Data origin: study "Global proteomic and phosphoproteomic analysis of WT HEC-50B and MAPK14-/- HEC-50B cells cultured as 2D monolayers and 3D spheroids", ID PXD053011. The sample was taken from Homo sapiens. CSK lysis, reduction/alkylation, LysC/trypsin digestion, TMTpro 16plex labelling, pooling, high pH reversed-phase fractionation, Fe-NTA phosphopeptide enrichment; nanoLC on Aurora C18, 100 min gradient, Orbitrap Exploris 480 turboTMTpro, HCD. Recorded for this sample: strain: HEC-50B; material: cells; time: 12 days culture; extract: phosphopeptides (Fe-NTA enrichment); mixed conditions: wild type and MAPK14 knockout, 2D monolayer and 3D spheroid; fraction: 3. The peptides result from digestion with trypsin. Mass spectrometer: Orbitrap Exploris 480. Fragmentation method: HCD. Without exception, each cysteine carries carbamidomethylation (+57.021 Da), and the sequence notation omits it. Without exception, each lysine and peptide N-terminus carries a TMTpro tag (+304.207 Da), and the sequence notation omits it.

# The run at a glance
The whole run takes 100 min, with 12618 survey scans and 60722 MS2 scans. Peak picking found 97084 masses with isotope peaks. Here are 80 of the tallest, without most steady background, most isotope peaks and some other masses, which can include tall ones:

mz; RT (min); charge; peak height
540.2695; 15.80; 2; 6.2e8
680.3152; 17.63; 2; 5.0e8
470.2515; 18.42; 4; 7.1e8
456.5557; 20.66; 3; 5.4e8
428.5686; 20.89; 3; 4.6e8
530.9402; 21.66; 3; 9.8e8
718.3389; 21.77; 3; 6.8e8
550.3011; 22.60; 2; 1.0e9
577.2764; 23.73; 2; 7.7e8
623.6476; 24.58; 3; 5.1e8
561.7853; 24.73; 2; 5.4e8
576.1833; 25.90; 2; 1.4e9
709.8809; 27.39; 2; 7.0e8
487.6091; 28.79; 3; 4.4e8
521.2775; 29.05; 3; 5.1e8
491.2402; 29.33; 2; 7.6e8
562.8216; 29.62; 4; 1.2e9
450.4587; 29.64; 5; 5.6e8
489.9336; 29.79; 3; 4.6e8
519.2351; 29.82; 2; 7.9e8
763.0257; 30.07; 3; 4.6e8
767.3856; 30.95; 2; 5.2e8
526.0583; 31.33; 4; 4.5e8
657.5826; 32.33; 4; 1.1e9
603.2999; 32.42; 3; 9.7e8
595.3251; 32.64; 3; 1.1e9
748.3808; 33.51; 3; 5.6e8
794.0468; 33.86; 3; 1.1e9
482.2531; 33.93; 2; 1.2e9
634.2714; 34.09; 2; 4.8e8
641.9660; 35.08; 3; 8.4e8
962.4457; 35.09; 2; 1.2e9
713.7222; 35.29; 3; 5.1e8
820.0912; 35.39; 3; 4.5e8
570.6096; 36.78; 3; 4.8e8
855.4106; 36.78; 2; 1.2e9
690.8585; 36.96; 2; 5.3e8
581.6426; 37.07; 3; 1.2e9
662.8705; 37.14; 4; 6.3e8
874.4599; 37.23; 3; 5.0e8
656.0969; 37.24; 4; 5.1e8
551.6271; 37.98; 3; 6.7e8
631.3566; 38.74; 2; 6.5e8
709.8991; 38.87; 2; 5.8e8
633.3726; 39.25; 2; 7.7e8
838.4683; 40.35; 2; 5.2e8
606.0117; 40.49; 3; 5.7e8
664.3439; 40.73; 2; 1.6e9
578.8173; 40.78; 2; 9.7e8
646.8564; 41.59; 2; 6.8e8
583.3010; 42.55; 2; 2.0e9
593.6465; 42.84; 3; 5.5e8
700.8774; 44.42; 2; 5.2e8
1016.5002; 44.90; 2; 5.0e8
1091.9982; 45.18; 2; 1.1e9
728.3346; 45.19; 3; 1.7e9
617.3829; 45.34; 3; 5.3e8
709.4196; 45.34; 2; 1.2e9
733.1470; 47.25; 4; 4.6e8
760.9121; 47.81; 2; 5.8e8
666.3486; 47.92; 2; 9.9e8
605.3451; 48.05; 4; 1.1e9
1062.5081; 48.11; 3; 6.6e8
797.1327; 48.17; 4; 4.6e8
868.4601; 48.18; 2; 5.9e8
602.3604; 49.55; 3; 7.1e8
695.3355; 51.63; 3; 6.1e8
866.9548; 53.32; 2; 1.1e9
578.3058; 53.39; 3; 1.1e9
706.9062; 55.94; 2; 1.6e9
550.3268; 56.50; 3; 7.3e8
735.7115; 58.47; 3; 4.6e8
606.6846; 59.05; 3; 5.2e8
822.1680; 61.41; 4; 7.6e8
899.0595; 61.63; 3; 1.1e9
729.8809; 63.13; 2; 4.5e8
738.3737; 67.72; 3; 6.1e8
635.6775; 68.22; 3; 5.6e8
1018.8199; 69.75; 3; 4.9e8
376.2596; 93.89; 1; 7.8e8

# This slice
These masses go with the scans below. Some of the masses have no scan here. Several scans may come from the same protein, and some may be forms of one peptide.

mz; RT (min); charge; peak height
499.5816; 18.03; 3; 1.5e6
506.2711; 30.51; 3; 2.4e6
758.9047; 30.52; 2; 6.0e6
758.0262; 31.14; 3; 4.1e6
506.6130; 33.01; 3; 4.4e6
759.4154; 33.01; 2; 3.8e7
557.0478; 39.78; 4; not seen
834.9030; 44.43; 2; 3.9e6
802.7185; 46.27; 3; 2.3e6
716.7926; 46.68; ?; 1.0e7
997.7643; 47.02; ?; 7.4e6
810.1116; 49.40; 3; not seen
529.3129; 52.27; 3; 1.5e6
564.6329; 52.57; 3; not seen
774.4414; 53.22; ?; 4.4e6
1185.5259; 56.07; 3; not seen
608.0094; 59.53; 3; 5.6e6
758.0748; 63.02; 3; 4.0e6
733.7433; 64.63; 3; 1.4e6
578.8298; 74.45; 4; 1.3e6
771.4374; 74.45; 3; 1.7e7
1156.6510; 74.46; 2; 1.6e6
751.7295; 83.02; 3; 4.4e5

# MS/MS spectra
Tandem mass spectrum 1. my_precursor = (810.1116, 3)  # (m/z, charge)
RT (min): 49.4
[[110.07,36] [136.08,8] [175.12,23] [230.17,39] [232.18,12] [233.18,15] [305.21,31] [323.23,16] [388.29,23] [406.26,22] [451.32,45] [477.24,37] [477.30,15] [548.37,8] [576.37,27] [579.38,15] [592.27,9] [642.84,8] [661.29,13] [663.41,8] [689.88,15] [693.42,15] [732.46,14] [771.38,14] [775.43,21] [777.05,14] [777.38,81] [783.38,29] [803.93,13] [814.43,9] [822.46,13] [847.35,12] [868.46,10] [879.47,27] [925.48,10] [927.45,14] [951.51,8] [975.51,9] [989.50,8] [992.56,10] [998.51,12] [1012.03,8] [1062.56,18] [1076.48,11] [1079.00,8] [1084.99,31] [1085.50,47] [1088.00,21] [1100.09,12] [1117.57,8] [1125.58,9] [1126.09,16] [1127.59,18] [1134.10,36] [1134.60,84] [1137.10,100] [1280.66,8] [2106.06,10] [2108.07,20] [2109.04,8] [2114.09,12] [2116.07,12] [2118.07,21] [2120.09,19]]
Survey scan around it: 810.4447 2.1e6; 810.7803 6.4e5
Best candidate: TAVSSELRTEVEENQK [99%]
From: UDP-glucose:glycoprotein glucosyltransferase 1 (UGGT1, Q9NYU2)
Fragment assignments: whole tag at 305.21 | b_1 at 406.26 | y_1 at 451.32 | b_2 at 477.30 | a_3 at 548.37 | b_3 at 576.37 | y_2 at 579.38 | b_4 at 663.41 | b_10 2+ at 689.88 | y_3 at 693.42 | y_10 2+ at 775.43 | b_12 2+ at 803.93 | y_4 at 822.46 | b_13 2+ at 868.46 | b_6 at 879.47 | b_14 2+ at 925.48 | y_5 at 951.51 | b_15 2+ at 989.50 | b_7 at 992.56 | y_15 2+ at 1012.03 | y_8 at 1280.66

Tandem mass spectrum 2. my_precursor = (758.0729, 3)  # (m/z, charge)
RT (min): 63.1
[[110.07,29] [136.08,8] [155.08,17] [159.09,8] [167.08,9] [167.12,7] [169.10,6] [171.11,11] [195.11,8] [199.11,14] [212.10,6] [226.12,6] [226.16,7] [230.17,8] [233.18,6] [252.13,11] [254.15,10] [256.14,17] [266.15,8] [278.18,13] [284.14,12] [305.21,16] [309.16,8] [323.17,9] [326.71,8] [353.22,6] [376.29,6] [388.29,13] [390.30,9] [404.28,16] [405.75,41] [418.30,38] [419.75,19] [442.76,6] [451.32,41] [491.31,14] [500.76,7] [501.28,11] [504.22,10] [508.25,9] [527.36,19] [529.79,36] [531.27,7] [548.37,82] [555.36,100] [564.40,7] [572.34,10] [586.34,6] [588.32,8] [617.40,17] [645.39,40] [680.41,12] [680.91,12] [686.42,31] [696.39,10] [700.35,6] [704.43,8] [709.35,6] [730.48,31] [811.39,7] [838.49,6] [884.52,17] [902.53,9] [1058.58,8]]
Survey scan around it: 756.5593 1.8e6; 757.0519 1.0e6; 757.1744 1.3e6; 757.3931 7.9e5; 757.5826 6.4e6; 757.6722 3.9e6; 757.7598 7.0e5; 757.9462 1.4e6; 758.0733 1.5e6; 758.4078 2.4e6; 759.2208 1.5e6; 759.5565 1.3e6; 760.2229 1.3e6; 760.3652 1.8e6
Best candidate: LHPWYGITPTSS[Phospho]PK [90%]; else LHPWYGITPTS[Phospho]SPK [5%]
The doubt is over which residue is modified.
From: MICAL-like protein 1 (MICALL1, Q8N3F8)
Fragment assignments (first sequence): Imm-H at 110.07 | Imm-Y at 136.08 | Imm-W at 159.09 | int(GI) at 171.11 | int(TP) at 199.11 | int(PW-CO) at 256.14 | b_2 2+ at 278.18 | int(PW) at 284.14 | whole tag at 305.21 | b_3 2+ at 326.71 | a_1 at 390.30 | b_1 at 418.30 | b_4 2+ at 419.75 | y_1 at 451.32 | y_6 2+ at 500.76 | b_5 2+ at 501.28 | int(PWYG) at 504.22 | a_2 at 527.36 | b_6 2+ at 529.79 | y_2 at 548.37 | b_2 at 555.36 | y_3-H3PO4 at 617.40 | y_4-H3PO4 at 704.43 | y_10-NH3 2+ at 709.35 | b_4 at 838.49 | y_6-H3PO4 at 902.53 | b_6 at 1058.58

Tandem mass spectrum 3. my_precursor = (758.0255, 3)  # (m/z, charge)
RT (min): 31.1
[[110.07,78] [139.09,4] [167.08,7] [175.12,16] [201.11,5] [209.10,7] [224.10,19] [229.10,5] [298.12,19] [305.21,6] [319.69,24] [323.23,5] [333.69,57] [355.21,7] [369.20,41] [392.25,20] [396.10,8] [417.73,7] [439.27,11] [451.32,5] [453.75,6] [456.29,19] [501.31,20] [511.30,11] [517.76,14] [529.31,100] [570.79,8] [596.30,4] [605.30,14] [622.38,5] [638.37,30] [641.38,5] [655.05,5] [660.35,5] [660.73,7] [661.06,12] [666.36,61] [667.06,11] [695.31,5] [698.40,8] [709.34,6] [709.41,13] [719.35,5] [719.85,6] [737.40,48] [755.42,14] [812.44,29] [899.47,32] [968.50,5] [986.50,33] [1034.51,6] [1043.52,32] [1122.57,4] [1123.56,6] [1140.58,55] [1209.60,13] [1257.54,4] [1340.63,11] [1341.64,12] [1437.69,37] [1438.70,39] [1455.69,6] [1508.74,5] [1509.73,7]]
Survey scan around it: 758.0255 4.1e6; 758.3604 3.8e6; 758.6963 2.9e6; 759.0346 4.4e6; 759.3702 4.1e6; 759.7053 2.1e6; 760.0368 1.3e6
Best candidate: SHHAPMS[Phospho]PGSSGGGGQPLAR [99%]
From: AT-rich interactive domain-containing protein 1A (ARID1A, O14497)
Fragment assignments: Imm-H at 110.07 | y_1 at 175.12 | int(PM-CO) at 201.11 | int(HA) at 209.10 | int(PM) at 229.10 | whole tag at 305.21 | b_3 2+ at 333.69 | b_4 2+ at 369.20 | b_1 at 392.25 | int(PMS[Phospho]) at 396.10 | b_5 2+ at 417.73 | y_4-NH3 at 439.27 | y_4 at 456.29 | a_2 at 501.31 | b_2-H2O at 511.30 | b_7-H3PO4 2+ at 517.76 | b_2 at 529.31 | y_13 2+ at 570.79 | y_14-H3PO4 2+ at 605.30 | a_3 at 638.37 | y_6 at 641.38 | b_3 at 666.36 | y_7 at 698.40 | a_4 at 709.41 | y_16-H3PO4 2+ at 719.35 | y_16-H3PO4 2+ iso1 at 719.85 | b_4 at 737.40 | y_8 at 755.42 | y_9 at 812.44 | y_10 at 899.47 | y_11-H2O at 968.50 | y_11 at 986.50 | b_7-H3PO4 at 1034.51 | y_12 at 1043.52 | y_13-H2O at 1122.57 | y_13 at 1140.58 | y_14-H3PO4 at 1209.60 | y_15-H3PO4 at 1340.63 | y_15-H3PO4 iso1 at 1341.64 | y_16-H3PO4 at 1437.69 | y_16-H3PO4 iso1 at 1438.70 | y_17-H3PO4 at 1508.74 | y_17-H3PO4 iso1 at 1509.73

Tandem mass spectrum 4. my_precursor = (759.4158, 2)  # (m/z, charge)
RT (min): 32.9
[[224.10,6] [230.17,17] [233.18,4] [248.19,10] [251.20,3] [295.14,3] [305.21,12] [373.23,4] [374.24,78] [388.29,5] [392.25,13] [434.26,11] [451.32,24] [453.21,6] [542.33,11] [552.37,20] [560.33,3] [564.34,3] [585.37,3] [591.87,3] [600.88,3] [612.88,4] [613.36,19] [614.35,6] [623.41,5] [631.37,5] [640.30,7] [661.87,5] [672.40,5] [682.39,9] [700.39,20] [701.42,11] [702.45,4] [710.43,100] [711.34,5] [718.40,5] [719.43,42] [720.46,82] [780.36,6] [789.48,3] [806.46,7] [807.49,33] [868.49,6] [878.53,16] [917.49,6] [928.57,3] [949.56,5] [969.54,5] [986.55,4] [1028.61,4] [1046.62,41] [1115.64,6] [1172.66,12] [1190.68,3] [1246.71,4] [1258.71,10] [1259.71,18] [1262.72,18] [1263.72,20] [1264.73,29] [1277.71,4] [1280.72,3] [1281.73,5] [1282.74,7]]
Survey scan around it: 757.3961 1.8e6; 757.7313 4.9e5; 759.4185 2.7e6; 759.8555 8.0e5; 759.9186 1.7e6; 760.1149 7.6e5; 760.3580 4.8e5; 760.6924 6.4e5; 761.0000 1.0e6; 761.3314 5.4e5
Best candidate: S[Phospho]PAASPATK [99%]
From: MICAL-like protein 1 (MICALL1, Q8N3F8)
Fragment assignments: whole tag at 305.21 | y_1 at 451.32 | b_3-H3PO4 at 542.33 | y_2 at 552.37 | b_4-H3PO4 at 613.36 | y_3 at 623.41 | b_3 at 640.30 | b_5-H3PO4 at 700.39 | y_4-H2O at 702.45 | precursor-H3PO4 2+ at 710.43 | b_4 at 711.34 | y_4 at 720.46 | b_5-H2O at 780.36 | y_5-H2O at 789.48 | y_5 at 807.49 | b_7-H3PO4 at 868.49 | y_6 at 878.53 | y_7 at 949.56 | b_8-H3PO4 at 969.54 | y_8-H2O at 1028.61 | y_8 at 1046.62

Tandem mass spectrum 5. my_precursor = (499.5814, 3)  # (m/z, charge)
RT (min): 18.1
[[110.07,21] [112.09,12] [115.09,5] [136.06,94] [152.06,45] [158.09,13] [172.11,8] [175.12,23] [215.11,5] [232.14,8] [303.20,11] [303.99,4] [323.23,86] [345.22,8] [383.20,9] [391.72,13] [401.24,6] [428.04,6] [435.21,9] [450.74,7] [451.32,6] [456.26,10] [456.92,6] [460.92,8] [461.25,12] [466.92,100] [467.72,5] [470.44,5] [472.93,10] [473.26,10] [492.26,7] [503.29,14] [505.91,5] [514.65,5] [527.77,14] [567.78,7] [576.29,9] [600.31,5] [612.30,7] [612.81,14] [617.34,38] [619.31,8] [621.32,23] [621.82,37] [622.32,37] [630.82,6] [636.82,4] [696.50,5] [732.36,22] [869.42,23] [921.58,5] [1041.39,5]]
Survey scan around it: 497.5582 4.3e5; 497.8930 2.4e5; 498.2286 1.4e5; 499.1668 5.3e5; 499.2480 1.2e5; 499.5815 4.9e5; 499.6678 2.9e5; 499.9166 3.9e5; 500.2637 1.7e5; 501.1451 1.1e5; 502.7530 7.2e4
Best candidate: S[Phospho]RHDNSAIGR [99%]
From: Rho guanine nucleotide exchange factor 12 (ARHGEF12, Q9NZN5)
Fragment assignments: Imm-H at 110.07 | Imm-R-NH3 at 112.09 | y_1-NH3 at 158.09 | y_1 at 175.12 | y_2-NH3 at 215.11 | y_2 at 232.14 | y_3 at 345.22 | b_4-H3PO4 2+ at 391.72 | y_8 2+ at 435.21 | precursor-H3PO4 3+ at 466.92 | b_6-H3PO4 2+ at 492.26 | y_5 at 503.29 | b_7-H3PO4 2+ at 527.77 | y_6 at 617.34 | y_7 at 732.36 | y_8 at 869.42

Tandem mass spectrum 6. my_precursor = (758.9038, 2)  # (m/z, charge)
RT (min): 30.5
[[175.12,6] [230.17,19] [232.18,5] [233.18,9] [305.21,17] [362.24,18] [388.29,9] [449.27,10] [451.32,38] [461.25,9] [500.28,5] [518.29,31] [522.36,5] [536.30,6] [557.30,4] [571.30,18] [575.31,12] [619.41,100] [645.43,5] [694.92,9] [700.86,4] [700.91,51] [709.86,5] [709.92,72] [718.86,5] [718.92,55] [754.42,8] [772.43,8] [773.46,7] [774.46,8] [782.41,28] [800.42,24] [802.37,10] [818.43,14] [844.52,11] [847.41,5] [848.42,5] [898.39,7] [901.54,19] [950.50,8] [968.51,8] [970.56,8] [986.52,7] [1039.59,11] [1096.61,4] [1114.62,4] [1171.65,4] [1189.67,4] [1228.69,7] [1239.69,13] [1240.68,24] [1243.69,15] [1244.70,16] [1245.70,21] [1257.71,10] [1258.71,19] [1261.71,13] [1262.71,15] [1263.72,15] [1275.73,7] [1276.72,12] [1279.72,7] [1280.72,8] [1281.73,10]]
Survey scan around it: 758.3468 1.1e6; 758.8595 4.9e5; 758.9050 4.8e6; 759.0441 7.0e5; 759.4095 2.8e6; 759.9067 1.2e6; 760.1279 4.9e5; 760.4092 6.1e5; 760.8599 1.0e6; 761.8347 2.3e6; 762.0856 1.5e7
Best candidate: GSS[Phospho]GPQPAK [99%]
From: MICAL-like protein 1 (MICALL1, Q8N3F8)
Fragment assignments: whole tag at 305.21 | b_1 at 362.24 | b_2 at 449.27 | y_1 at 451.32 | b_3-H3PO4 at 518.29 | y_2 at 522.36 | b_4-H3PO4 at 575.31 | y_3 at 619.41 | precursor-H3PO4 2+ at 709.92 | b_6-H3PO4 at 800.42 | y_5 at 844.52 | b_6 at 898.39 | y_6 at 901.54 | b_8-H3PO4 at 968.51 | y_7-H3PO4 at 970.56

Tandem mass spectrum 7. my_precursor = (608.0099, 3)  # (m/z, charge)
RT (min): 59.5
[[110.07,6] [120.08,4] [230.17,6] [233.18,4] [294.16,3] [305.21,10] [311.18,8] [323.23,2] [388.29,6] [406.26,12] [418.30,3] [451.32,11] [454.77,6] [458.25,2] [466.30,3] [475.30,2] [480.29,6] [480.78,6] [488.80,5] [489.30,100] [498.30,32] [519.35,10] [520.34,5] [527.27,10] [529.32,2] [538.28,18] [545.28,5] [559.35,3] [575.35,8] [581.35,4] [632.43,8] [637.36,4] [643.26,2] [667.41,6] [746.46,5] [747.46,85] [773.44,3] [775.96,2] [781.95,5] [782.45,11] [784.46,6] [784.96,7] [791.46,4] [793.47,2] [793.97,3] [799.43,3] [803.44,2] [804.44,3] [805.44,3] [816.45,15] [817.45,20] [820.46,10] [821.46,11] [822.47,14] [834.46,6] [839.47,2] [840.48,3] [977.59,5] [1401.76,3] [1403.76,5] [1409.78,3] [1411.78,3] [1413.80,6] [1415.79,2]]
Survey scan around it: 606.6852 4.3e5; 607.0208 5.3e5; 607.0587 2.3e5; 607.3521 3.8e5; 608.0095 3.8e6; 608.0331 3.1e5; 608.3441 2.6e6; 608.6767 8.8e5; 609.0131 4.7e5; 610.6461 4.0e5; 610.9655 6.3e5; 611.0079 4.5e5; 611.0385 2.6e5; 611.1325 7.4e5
Best candidate: TLLDPGRFS[Phospho]K [99%]
From: AT-rich interactive domain-containing protein 1A (ARID1A, O14497)
Fragment assignments: Imm-F at 120.08 | whole tag at 305.21 | int(PGR) at 311.18 | b_1 at 406.26 | y_1 at 451.32 | int(PGRF) at 458.25 | y_6-H3PO4 2+ at 489.30 | b_2 at 519.35 | y_2-H3PO4 at 520.34 | b_7 2+ at 529.32 | y_6 2+ at 538.28 | precursor-H3PO4 3+ at 575.35 | b_3 at 632.43 | b_9-H3PO4 2+ at 637.36 | y_3-H3PO4 at 667.41 | b_4 at 747.46 | y_6-H3PO4 at 977.59

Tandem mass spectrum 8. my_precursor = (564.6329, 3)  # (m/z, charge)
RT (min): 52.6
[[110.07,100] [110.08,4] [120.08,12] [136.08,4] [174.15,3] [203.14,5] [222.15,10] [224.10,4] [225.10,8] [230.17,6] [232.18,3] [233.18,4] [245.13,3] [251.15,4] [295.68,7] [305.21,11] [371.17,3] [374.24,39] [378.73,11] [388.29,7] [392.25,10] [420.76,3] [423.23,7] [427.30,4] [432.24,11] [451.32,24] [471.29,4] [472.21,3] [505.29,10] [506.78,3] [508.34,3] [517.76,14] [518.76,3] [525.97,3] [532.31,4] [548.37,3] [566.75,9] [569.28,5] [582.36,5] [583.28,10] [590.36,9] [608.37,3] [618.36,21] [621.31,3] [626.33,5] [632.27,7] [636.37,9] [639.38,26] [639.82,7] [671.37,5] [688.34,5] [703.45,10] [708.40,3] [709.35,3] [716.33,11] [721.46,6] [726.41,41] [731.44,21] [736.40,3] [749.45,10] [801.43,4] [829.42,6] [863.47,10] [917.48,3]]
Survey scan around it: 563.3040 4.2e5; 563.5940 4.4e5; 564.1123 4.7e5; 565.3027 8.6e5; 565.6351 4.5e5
Best candidate: S[Phospho]PFLHSGMK [99%]
From: AT-rich interactive domain-containing protein 1A (ARID1A, O14497)
Fragment assignments: Imm-H at 110.07 | Imm-F at 120.08 | int(HS) at 225.10 | int(PF) at 245.13 | int(LH) at 251.15 | whole tag at 305.21 | y_5-H2O 2+ at 423.23 | y_5 2+ at 432.24 | y_1 at 451.32 | b_2-H3PO4 at 471.29 | b_1 at 472.21 | b_7-H3PO4 2+ at 506.78 | y_2 at 582.36 | b_3-H3PO4 at 618.36 | y_3 at 639.38 | a_3 at 688.34 | y_4-H2O at 708.40 | b_3 at 716.33 | y_4 at 726.41 | b_4-H3PO4 at 731.44 | a_4 at 801.43 | b_4 at 829.42 | y_5 at 863.47

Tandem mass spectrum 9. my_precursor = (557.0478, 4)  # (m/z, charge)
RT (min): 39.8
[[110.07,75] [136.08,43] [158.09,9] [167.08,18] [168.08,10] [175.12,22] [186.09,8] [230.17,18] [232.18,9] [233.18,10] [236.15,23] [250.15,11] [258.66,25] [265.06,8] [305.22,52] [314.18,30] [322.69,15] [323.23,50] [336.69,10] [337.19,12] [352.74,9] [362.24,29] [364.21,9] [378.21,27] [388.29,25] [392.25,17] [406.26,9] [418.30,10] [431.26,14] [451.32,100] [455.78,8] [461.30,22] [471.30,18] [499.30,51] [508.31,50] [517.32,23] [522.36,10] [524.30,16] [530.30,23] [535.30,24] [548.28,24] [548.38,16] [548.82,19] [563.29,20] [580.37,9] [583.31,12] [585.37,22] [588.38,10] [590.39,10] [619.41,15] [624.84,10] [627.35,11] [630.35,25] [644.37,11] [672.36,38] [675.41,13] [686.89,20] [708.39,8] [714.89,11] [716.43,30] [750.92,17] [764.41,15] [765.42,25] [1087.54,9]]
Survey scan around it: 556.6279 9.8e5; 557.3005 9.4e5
Best candidate: GHQQLYWS[Phospho]HPRK [99%]
From: Small ribosomal subunit protein uS14 (RPS29, P62273)
Fragment assignments: Imm-H at 110.07 | Imm-Y at 136.08 | b_2 2+ at 250.15 | whole tag at 305.22 | b_3 2+ at 314.18 | y_3 2+ at 352.74 | b_1 at 362.24 | b_4 2+ at 378.21 | y_1 at 451.32 | y_5-H3PO4 2+ at 455.78 | a_2 at 471.30 | b_2 at 499.30 | y_6-H3PO4 2+ at 548.82 | b_3 at 627.35 | y_7-H3PO4 2+ at 630.35 | y_8-H3PO4 2+ at 686.89 | y_9-H3PO4 2+ at 750.92

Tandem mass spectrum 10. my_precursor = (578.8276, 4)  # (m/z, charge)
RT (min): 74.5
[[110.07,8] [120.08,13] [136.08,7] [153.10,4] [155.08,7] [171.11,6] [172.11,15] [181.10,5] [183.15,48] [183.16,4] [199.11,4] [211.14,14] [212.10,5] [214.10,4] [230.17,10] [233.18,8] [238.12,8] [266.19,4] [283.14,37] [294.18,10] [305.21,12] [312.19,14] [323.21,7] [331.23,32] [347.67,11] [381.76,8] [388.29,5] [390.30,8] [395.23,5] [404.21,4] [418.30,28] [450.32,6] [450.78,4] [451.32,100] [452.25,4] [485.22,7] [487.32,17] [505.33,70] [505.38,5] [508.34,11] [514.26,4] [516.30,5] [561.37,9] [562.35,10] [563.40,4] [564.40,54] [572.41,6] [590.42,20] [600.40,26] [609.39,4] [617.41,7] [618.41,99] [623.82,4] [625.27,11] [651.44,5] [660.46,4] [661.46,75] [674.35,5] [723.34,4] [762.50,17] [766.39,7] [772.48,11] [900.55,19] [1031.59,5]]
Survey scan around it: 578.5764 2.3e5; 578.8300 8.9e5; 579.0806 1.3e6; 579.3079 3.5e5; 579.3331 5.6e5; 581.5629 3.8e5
Best candidate: ISLPGQMAGT[Phospho]PITPLK [99%]
From: Golgi reassembly-stacking protein 2 (GORASP2, Q9H8Y8)
Fragment assignments: int(PG) at 155.08 | int(TP-CO) at 171.11 | int(TP-H2O) at 181.10 | int(LP-CO) at 183.15 | int(TP) at 199.11 | int(LP) at 211.14 | int(PGQ) at 283.14 | int(PIT-H2O) at 294.18 | whole tag at 305.21 | int(PIT) at 312.19 | y_3 2+ at 331.23 | y_4 2+ at 381.76 | a_1 at 390.30 | b_1 at 418.30 | y_1 at 451.32 | int(PGQMA) at 485.22 | b_2-H2O at 487.32 | b_2 at 505.33 | y_2 at 564.40 | a_3 at 590.42 | b_3-H2O at 600.40 | b_3 at 618.41 | y_3 at 661.46 | y_4 at 762.50 | b_6 at 900.55 | b_7 at 1031.59

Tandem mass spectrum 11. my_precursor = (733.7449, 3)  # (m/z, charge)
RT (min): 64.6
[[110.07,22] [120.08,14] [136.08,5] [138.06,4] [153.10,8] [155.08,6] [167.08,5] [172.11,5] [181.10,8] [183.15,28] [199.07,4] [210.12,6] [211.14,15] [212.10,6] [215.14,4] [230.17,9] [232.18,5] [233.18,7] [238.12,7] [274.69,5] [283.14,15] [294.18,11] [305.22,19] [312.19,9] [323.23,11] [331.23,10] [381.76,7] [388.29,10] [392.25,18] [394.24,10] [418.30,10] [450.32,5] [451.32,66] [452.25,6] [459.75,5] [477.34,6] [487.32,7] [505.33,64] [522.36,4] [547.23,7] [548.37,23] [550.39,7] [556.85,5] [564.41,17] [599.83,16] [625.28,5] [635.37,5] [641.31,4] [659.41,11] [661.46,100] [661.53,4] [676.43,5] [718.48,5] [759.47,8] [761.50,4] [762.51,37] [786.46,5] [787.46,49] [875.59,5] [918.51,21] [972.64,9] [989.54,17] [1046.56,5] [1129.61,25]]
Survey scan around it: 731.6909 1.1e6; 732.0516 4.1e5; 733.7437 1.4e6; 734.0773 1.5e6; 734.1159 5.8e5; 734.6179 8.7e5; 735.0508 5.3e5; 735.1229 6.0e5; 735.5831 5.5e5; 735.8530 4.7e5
Against scan 10, this peptide measures about 113.07 Da lighter. Shared peaks include that scan's y_1, y_2, y_3, y_3 2+, y_4 and y_4 2+. Shifted by that mass: that scan's b_6 to 787.46 (b_5 here), b_7 to 918.51 (b_6 here).
Best candidate: SLPGQMAGT[Phospho]PITPLK [99%]
From: Golgi reassembly-stacking protein 2 (GORASP2, Q9H8Y8)
Fragment assignments: int(PG) at 155.08 | int(LP-CO) at 183.15 | int(LP) at 211.14 | int(IT) at 215.14 | int(PGQ) at 283.14 | int(PIT-H2O) at 294.18 | whole tag at 305.22 | int(PIT) at 312.19 | y_3 2+ at 331.23 | y_4 2+ at 381.76 | b_1 at 392.25 | y_1 at 451.32 | a_2 at 477.34 | b_2-H2O at 487.32 | b_2 at 505.33 | y_8-H3PO4 2+ at 556.85 | y_2 at 564.41 | b_4 at 659.41 | y_3 at 661.46 | a_5 at 759.47 | y_4 at 762.51 | b_5 at 787.46 | y_5 at 875.59 | b_6 at 918.51 | y_6 at 972.64 | b_7 at 989.54 | b_8 at 1046.56 | b_9-H3PO4 at 1129.61

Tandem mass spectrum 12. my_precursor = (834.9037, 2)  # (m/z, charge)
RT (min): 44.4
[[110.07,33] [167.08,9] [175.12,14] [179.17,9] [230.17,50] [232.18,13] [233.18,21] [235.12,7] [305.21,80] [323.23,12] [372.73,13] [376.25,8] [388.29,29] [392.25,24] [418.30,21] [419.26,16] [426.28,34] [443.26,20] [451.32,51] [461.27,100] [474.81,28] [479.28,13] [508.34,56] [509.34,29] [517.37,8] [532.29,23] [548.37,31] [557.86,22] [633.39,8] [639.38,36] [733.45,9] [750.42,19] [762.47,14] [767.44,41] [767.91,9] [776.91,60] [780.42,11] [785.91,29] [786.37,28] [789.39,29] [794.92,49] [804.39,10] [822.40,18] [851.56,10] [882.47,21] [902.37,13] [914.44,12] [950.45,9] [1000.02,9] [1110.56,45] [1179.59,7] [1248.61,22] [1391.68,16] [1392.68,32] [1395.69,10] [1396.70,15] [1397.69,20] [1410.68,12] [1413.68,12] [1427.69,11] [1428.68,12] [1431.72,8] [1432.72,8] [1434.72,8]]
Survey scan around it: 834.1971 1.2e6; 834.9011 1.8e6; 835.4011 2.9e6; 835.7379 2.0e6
Best candidate: SS[Phospho]PMDQMGK [99%]
From: AT-rich interactive domain-containing protein 1A (ARID1A, O14497)
Fragment assignments: whole tag at 305.21 | b_1 at 392.25 | y_1 at 451.32 | b_2-H3PO4 at 461.27 | y_2 at 508.34 | y_3 at 639.38 | y_4-NH3 at 750.42 | y_4 at 767.44 | precursor-H3PO4 2+ at 785.91 | b_5-H3PO4 at 804.39 | y_5 at 882.47 | b_5 at 902.37 | y_7 at 1110.56 | y_8-H3PO4 at 1179.59

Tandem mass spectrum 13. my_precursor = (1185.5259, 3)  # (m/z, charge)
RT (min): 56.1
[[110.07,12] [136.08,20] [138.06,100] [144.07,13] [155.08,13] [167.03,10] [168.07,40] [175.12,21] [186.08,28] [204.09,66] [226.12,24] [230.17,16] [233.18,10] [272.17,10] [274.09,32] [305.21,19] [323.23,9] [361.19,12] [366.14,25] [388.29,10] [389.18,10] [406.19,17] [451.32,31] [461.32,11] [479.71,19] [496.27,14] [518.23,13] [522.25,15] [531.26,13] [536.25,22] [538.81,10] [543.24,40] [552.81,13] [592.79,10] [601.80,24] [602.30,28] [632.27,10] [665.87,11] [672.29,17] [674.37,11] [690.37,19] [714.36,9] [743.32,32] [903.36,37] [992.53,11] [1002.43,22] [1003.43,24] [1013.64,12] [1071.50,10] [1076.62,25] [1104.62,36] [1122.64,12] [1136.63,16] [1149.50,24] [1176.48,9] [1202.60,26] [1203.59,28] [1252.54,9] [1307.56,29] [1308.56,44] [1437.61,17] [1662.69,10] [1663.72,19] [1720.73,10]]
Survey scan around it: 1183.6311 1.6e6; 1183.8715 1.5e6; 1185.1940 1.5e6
Best candidate: RCS[Phospho]STLLPGAYEN[Deamidated]GPEEGTFVCAEHCAR picked at isotope +1 [85%]
From: MICAL-like protein 1 (MICALL1, Q8N3F8)
Fragment assignments: Imm-H at 110.07 | Imm-Y at 136.08 | y_1 at 175.12 | int(PGA) at 226.12 | whole tag at 305.21 | int(PGAY) at 389.18 | y_3 at 406.19 | b_1 at 461.32 | b_5-H2O 2+ at 479.71 | b_6-H3PO4 2+ at 496.27 | int(PGAYE) at 518.23 | b_6-H2O 2+ at 536.25 | y_4 at 543.24 | b_7-H3PO4 2+ at 552.81 | b_7-H2O 2+ at 592.79 | b_7 2+ at 601.80 | b_7 2+ iso1 at 602.30 | y_5 at 672.29 | b_3-H3PO4 at 690.37 | b_10 2+ at 714.36 | y_6 at 743.32 | y_7 at 903.36 | y_8 at 1002.43 | y_8 iso1 at 1003.43 | b_6-H2O at 1071.50 | b_7-H3PO4 at 1104.62 | y_9 at 1149.50 | y_21 2+ at 1176.48 | b_7 at 1202.60 | b_7 iso1 at 1203.59 | y_11 at 1307.56 | y_11 iso1 at 1308.56 | y_14 at 1662.69

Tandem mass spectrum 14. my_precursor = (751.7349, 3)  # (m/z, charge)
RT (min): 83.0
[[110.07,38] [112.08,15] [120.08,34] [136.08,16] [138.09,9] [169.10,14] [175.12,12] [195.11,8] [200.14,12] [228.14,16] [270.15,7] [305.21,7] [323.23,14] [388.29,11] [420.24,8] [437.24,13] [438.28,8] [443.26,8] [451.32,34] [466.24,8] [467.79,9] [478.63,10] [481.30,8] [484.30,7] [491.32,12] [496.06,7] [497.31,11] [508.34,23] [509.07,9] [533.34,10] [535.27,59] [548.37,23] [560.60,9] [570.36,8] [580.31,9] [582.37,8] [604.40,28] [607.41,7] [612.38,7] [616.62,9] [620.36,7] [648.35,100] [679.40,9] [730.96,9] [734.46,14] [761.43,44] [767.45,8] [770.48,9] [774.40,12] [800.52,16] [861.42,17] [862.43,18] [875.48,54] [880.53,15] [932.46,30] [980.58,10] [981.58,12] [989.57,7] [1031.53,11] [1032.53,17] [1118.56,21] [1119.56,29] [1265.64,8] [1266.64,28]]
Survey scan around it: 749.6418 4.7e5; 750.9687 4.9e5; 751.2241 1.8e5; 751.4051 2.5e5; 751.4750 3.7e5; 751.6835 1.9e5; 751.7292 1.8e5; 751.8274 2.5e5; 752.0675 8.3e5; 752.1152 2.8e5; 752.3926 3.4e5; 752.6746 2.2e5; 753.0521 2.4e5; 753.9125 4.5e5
Best candidate: DDIINIFSVASGHLYER [99%]
From: UDP-glucose:glycoprotein glucosyltransferase 1 (UGGT1, Q9NYU2)
Fragment assignments: Imm-H at 110.07 | Imm-F at 120.08 | Imm-Y at 136.08 | y_1 at 175.12 | int(IN-CO) at 200.14 | int(IN) at 228.14 | whole tag at 305.21 | b_1 at 420.24 | b_2 at 535.27 | y_4 at 580.31 | a_3 at 620.36 | b_3 at 648.35 | b_4 at 761.43 | y_6 at 774.40 | y_7 at 861.42 | y_7 iso1 at 862.43 | b_5 at 875.48 | y_8 at 932.46 | y_9 at 1031.53 | y_10 at 1118.56 | y_10 iso1 at 1119.56 | y_11 at 1265.64

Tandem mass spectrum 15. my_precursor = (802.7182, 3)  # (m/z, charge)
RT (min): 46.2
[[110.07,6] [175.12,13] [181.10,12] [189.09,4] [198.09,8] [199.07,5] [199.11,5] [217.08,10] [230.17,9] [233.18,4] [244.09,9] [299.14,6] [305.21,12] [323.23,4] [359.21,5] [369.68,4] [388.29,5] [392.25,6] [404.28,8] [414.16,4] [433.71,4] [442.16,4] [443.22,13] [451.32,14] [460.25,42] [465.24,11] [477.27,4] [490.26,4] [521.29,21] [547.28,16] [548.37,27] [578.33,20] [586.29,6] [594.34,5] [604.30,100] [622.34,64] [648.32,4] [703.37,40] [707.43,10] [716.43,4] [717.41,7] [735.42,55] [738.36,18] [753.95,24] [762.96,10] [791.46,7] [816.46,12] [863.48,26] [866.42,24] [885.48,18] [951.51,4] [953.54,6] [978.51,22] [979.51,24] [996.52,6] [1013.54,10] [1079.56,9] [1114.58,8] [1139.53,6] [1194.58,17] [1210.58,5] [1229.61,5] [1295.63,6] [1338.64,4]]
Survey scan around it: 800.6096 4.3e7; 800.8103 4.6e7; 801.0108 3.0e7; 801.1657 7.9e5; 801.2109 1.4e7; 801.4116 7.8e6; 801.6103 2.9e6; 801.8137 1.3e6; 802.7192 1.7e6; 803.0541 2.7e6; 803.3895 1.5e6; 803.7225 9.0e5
Best candidate: SETIQDTDTQS[Phospho]LVGSPSTR [99%]
From: Rho guanine nucleotide exchange factor 12 (ARHGEF12, Q9NZN5)
Fragment assignments: y_1 at 175.12 | int(ST) at 189.09 | int(DT-H2O) at 199.07 | int(DT) at 217.08 | int(QD) at 244.09 | whole tag at 305.21 | b_1 at 392.25 | y_4-NH3 at 443.22 | y_4 at 460.25 | b_2 at 521.29 | y_5 at 547.28 | y_6-H2O at 586.29 | a_3 at 594.34 | y_6 at 604.30 | b_3 at 622.34 | y_7 at 703.37 | a_4 at 707.43 | b_4-H2O at 717.41 | b_4 at 735.42 | y_8 at 816.46 | b_5 at 863.48 | y_9-H3PO4 at 885.48 | b_6 at 978.51 | b_6 iso1 at 979.51 | y_10-H3PO4 at 1013.54 | b_7 at 1079.56 | y_11-H3PO4 at 1114.58 | b_8 at 1194.58 | y_12-H3PO4 at 1229.61 | b_9 at 1295.63

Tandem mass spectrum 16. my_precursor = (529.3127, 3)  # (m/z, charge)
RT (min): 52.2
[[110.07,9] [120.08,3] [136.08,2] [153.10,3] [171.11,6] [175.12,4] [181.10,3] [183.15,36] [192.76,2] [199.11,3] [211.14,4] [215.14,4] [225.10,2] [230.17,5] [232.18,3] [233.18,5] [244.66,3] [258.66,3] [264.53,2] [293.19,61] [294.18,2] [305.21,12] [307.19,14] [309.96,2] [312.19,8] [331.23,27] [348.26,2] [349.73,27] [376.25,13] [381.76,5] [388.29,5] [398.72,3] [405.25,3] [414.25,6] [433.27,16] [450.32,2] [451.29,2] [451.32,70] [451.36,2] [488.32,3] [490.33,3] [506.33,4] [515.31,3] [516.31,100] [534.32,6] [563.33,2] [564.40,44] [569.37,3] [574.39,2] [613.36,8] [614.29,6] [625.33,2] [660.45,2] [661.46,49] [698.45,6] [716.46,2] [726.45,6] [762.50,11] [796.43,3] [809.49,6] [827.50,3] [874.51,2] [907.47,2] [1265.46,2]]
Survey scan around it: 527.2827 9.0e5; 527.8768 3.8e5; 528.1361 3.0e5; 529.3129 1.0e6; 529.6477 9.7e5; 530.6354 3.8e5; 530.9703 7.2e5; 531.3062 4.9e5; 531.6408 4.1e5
Compared with scan 11, the neutral mass is about 613.30 Da lighter. Recurring here: scan 11's y_1, y_2, y_3, y_3 2+, y_4 and y_4 2+. Moved by the same mass: that scan's b_7 to 376.25 (b_1 here), b_8 to 433.27 (b_2 here).
Best candidate: AGT[Phospho]PITPLK [99%]
From: Golgi reassembly-stacking protein 2 (GORASP2, Q9H8Y8)
Fragment assignments: int(TP-CO) at 171.11 | int(TP-H2O) at 181.10 | int(PI-CO) at 183.15 | int(TP) at 199.11 | int(PI) at 211.14 | int(IT) at 215.14 | int(PIT-H2O) at 294.18 | whole tag at 305.21 | int(PIT) at 312.19 | y_3 2+ at 331.23 | a_1 at 348.26 | b_1 at 376.25 | y_4 2+ at 381.76 | b_2 at 433.27 | y_1 at 451.32 | b_3-H3PO4 at 516.31 | y_2 at 564.40 | b_4-H3PO4 at 613.36 | b_3 at 614.29 | y_3 at 661.46 | b_5-H3PO4 at 726.45 | y_4 at 762.50 | b_6-H3PO4 at 827.50 | b_6-H2O at 907.47

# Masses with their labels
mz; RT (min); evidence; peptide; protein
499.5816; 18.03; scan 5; S[Phospho]RHDNSAIGR; ARHGEF12
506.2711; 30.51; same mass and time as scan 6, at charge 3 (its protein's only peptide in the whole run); GSS[Phospho]GPQPAK; MICALL1 (rests on one peptide)
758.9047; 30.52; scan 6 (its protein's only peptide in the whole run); GSS[Phospho]GPQPAK; MICALL1 (rests on one peptide)
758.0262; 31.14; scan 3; SHHAPMS[Phospho]PGSSGGGGQPLAR; ARID1A
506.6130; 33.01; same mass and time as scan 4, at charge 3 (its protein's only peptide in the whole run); S[Phospho]PAASPATK; MICALL1 (rests on one peptide)
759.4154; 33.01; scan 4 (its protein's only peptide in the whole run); S[Phospho]PAASPATK; MICALL1 (rests on one peptide)
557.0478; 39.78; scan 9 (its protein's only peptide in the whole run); GHQQLYWS[Phospho]HPRK; RPS29 (rests on one peptide)
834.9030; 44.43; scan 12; SS[Phospho]PMDQMGK; ARID1A
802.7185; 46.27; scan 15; SETIQDTDTQS[Phospho]LVGSPSTR; ARHGEF12
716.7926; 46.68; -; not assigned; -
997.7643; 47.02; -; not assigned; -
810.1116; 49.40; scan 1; TAVSSELRTEVEENQK; UGGT1
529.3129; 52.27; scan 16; AGT[Phospho]PITPLK; GORASP2
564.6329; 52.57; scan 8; S[Phospho]PFLHSGMK; ARID1A
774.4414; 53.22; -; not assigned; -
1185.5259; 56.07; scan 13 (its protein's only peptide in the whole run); RCS[Phospho]STLLPGAYEN[Deamidated]GPEEGTFVCAEHCAR picked at isotope +1; MICALL1 (rests on one peptide)
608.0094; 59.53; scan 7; TLLDPGRFS[Phospho]K; ARID1A
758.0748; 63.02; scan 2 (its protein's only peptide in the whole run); LHPWYGITPTSS[Phospho]PK (site uncertain); MICALL1 (rests on one peptide)
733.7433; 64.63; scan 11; SLPGQMAGT[Phospho]PITPLK; GORASP2
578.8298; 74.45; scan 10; ISLPGQMAGT[Phospho]PITPLK; GORASP2
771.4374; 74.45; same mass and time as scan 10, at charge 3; ISLPGQMAGT[Phospho]PITPLK; GORASP2
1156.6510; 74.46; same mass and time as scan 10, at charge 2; ISLPGQMAGT[Phospho]PITPLK; GORASP2
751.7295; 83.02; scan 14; DDIINIFSVASGHLYER; UGGT1

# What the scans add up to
- Scans 1 and 14: 2 peptides of UDP-glucose:glycoprotein glucosyltransferase 1 (UGGT1, Q9NYU2). These scans cover residues 363-378 and 1253-1269 of its 1555 residues.
- Scans 2, 4, 6 and 13: 4 peptides of MICAL-like protein 1 (MICALL1, Q8N3F8). These scans cover residues 193-220, 460-473, 587-595 and 640-648 of its 863 residues.
- Scans 3, 7, 8 and 12: 4 peptides of AT-rich interactive domain-containing protein 1A (ARID1A, O14497). These scans cover residues 357-376, 381-389, 1604-1612 and 1743-1752 of its 2285 residues.
- Scans 5 and 15: 2 peptides of Rho guanine nucleotide exchange factor 12 (ARHGEF12, Q9NZN5). These scans cover residues 327-345 and 608-617 of its 1544 residues.
- Scans 10, 11 and 16: 3 peptides of Golgi reassembly-stacking protein 2 (GORASP2, Q9H8Y8). These scans cover residues 213-228 of its 452 residues.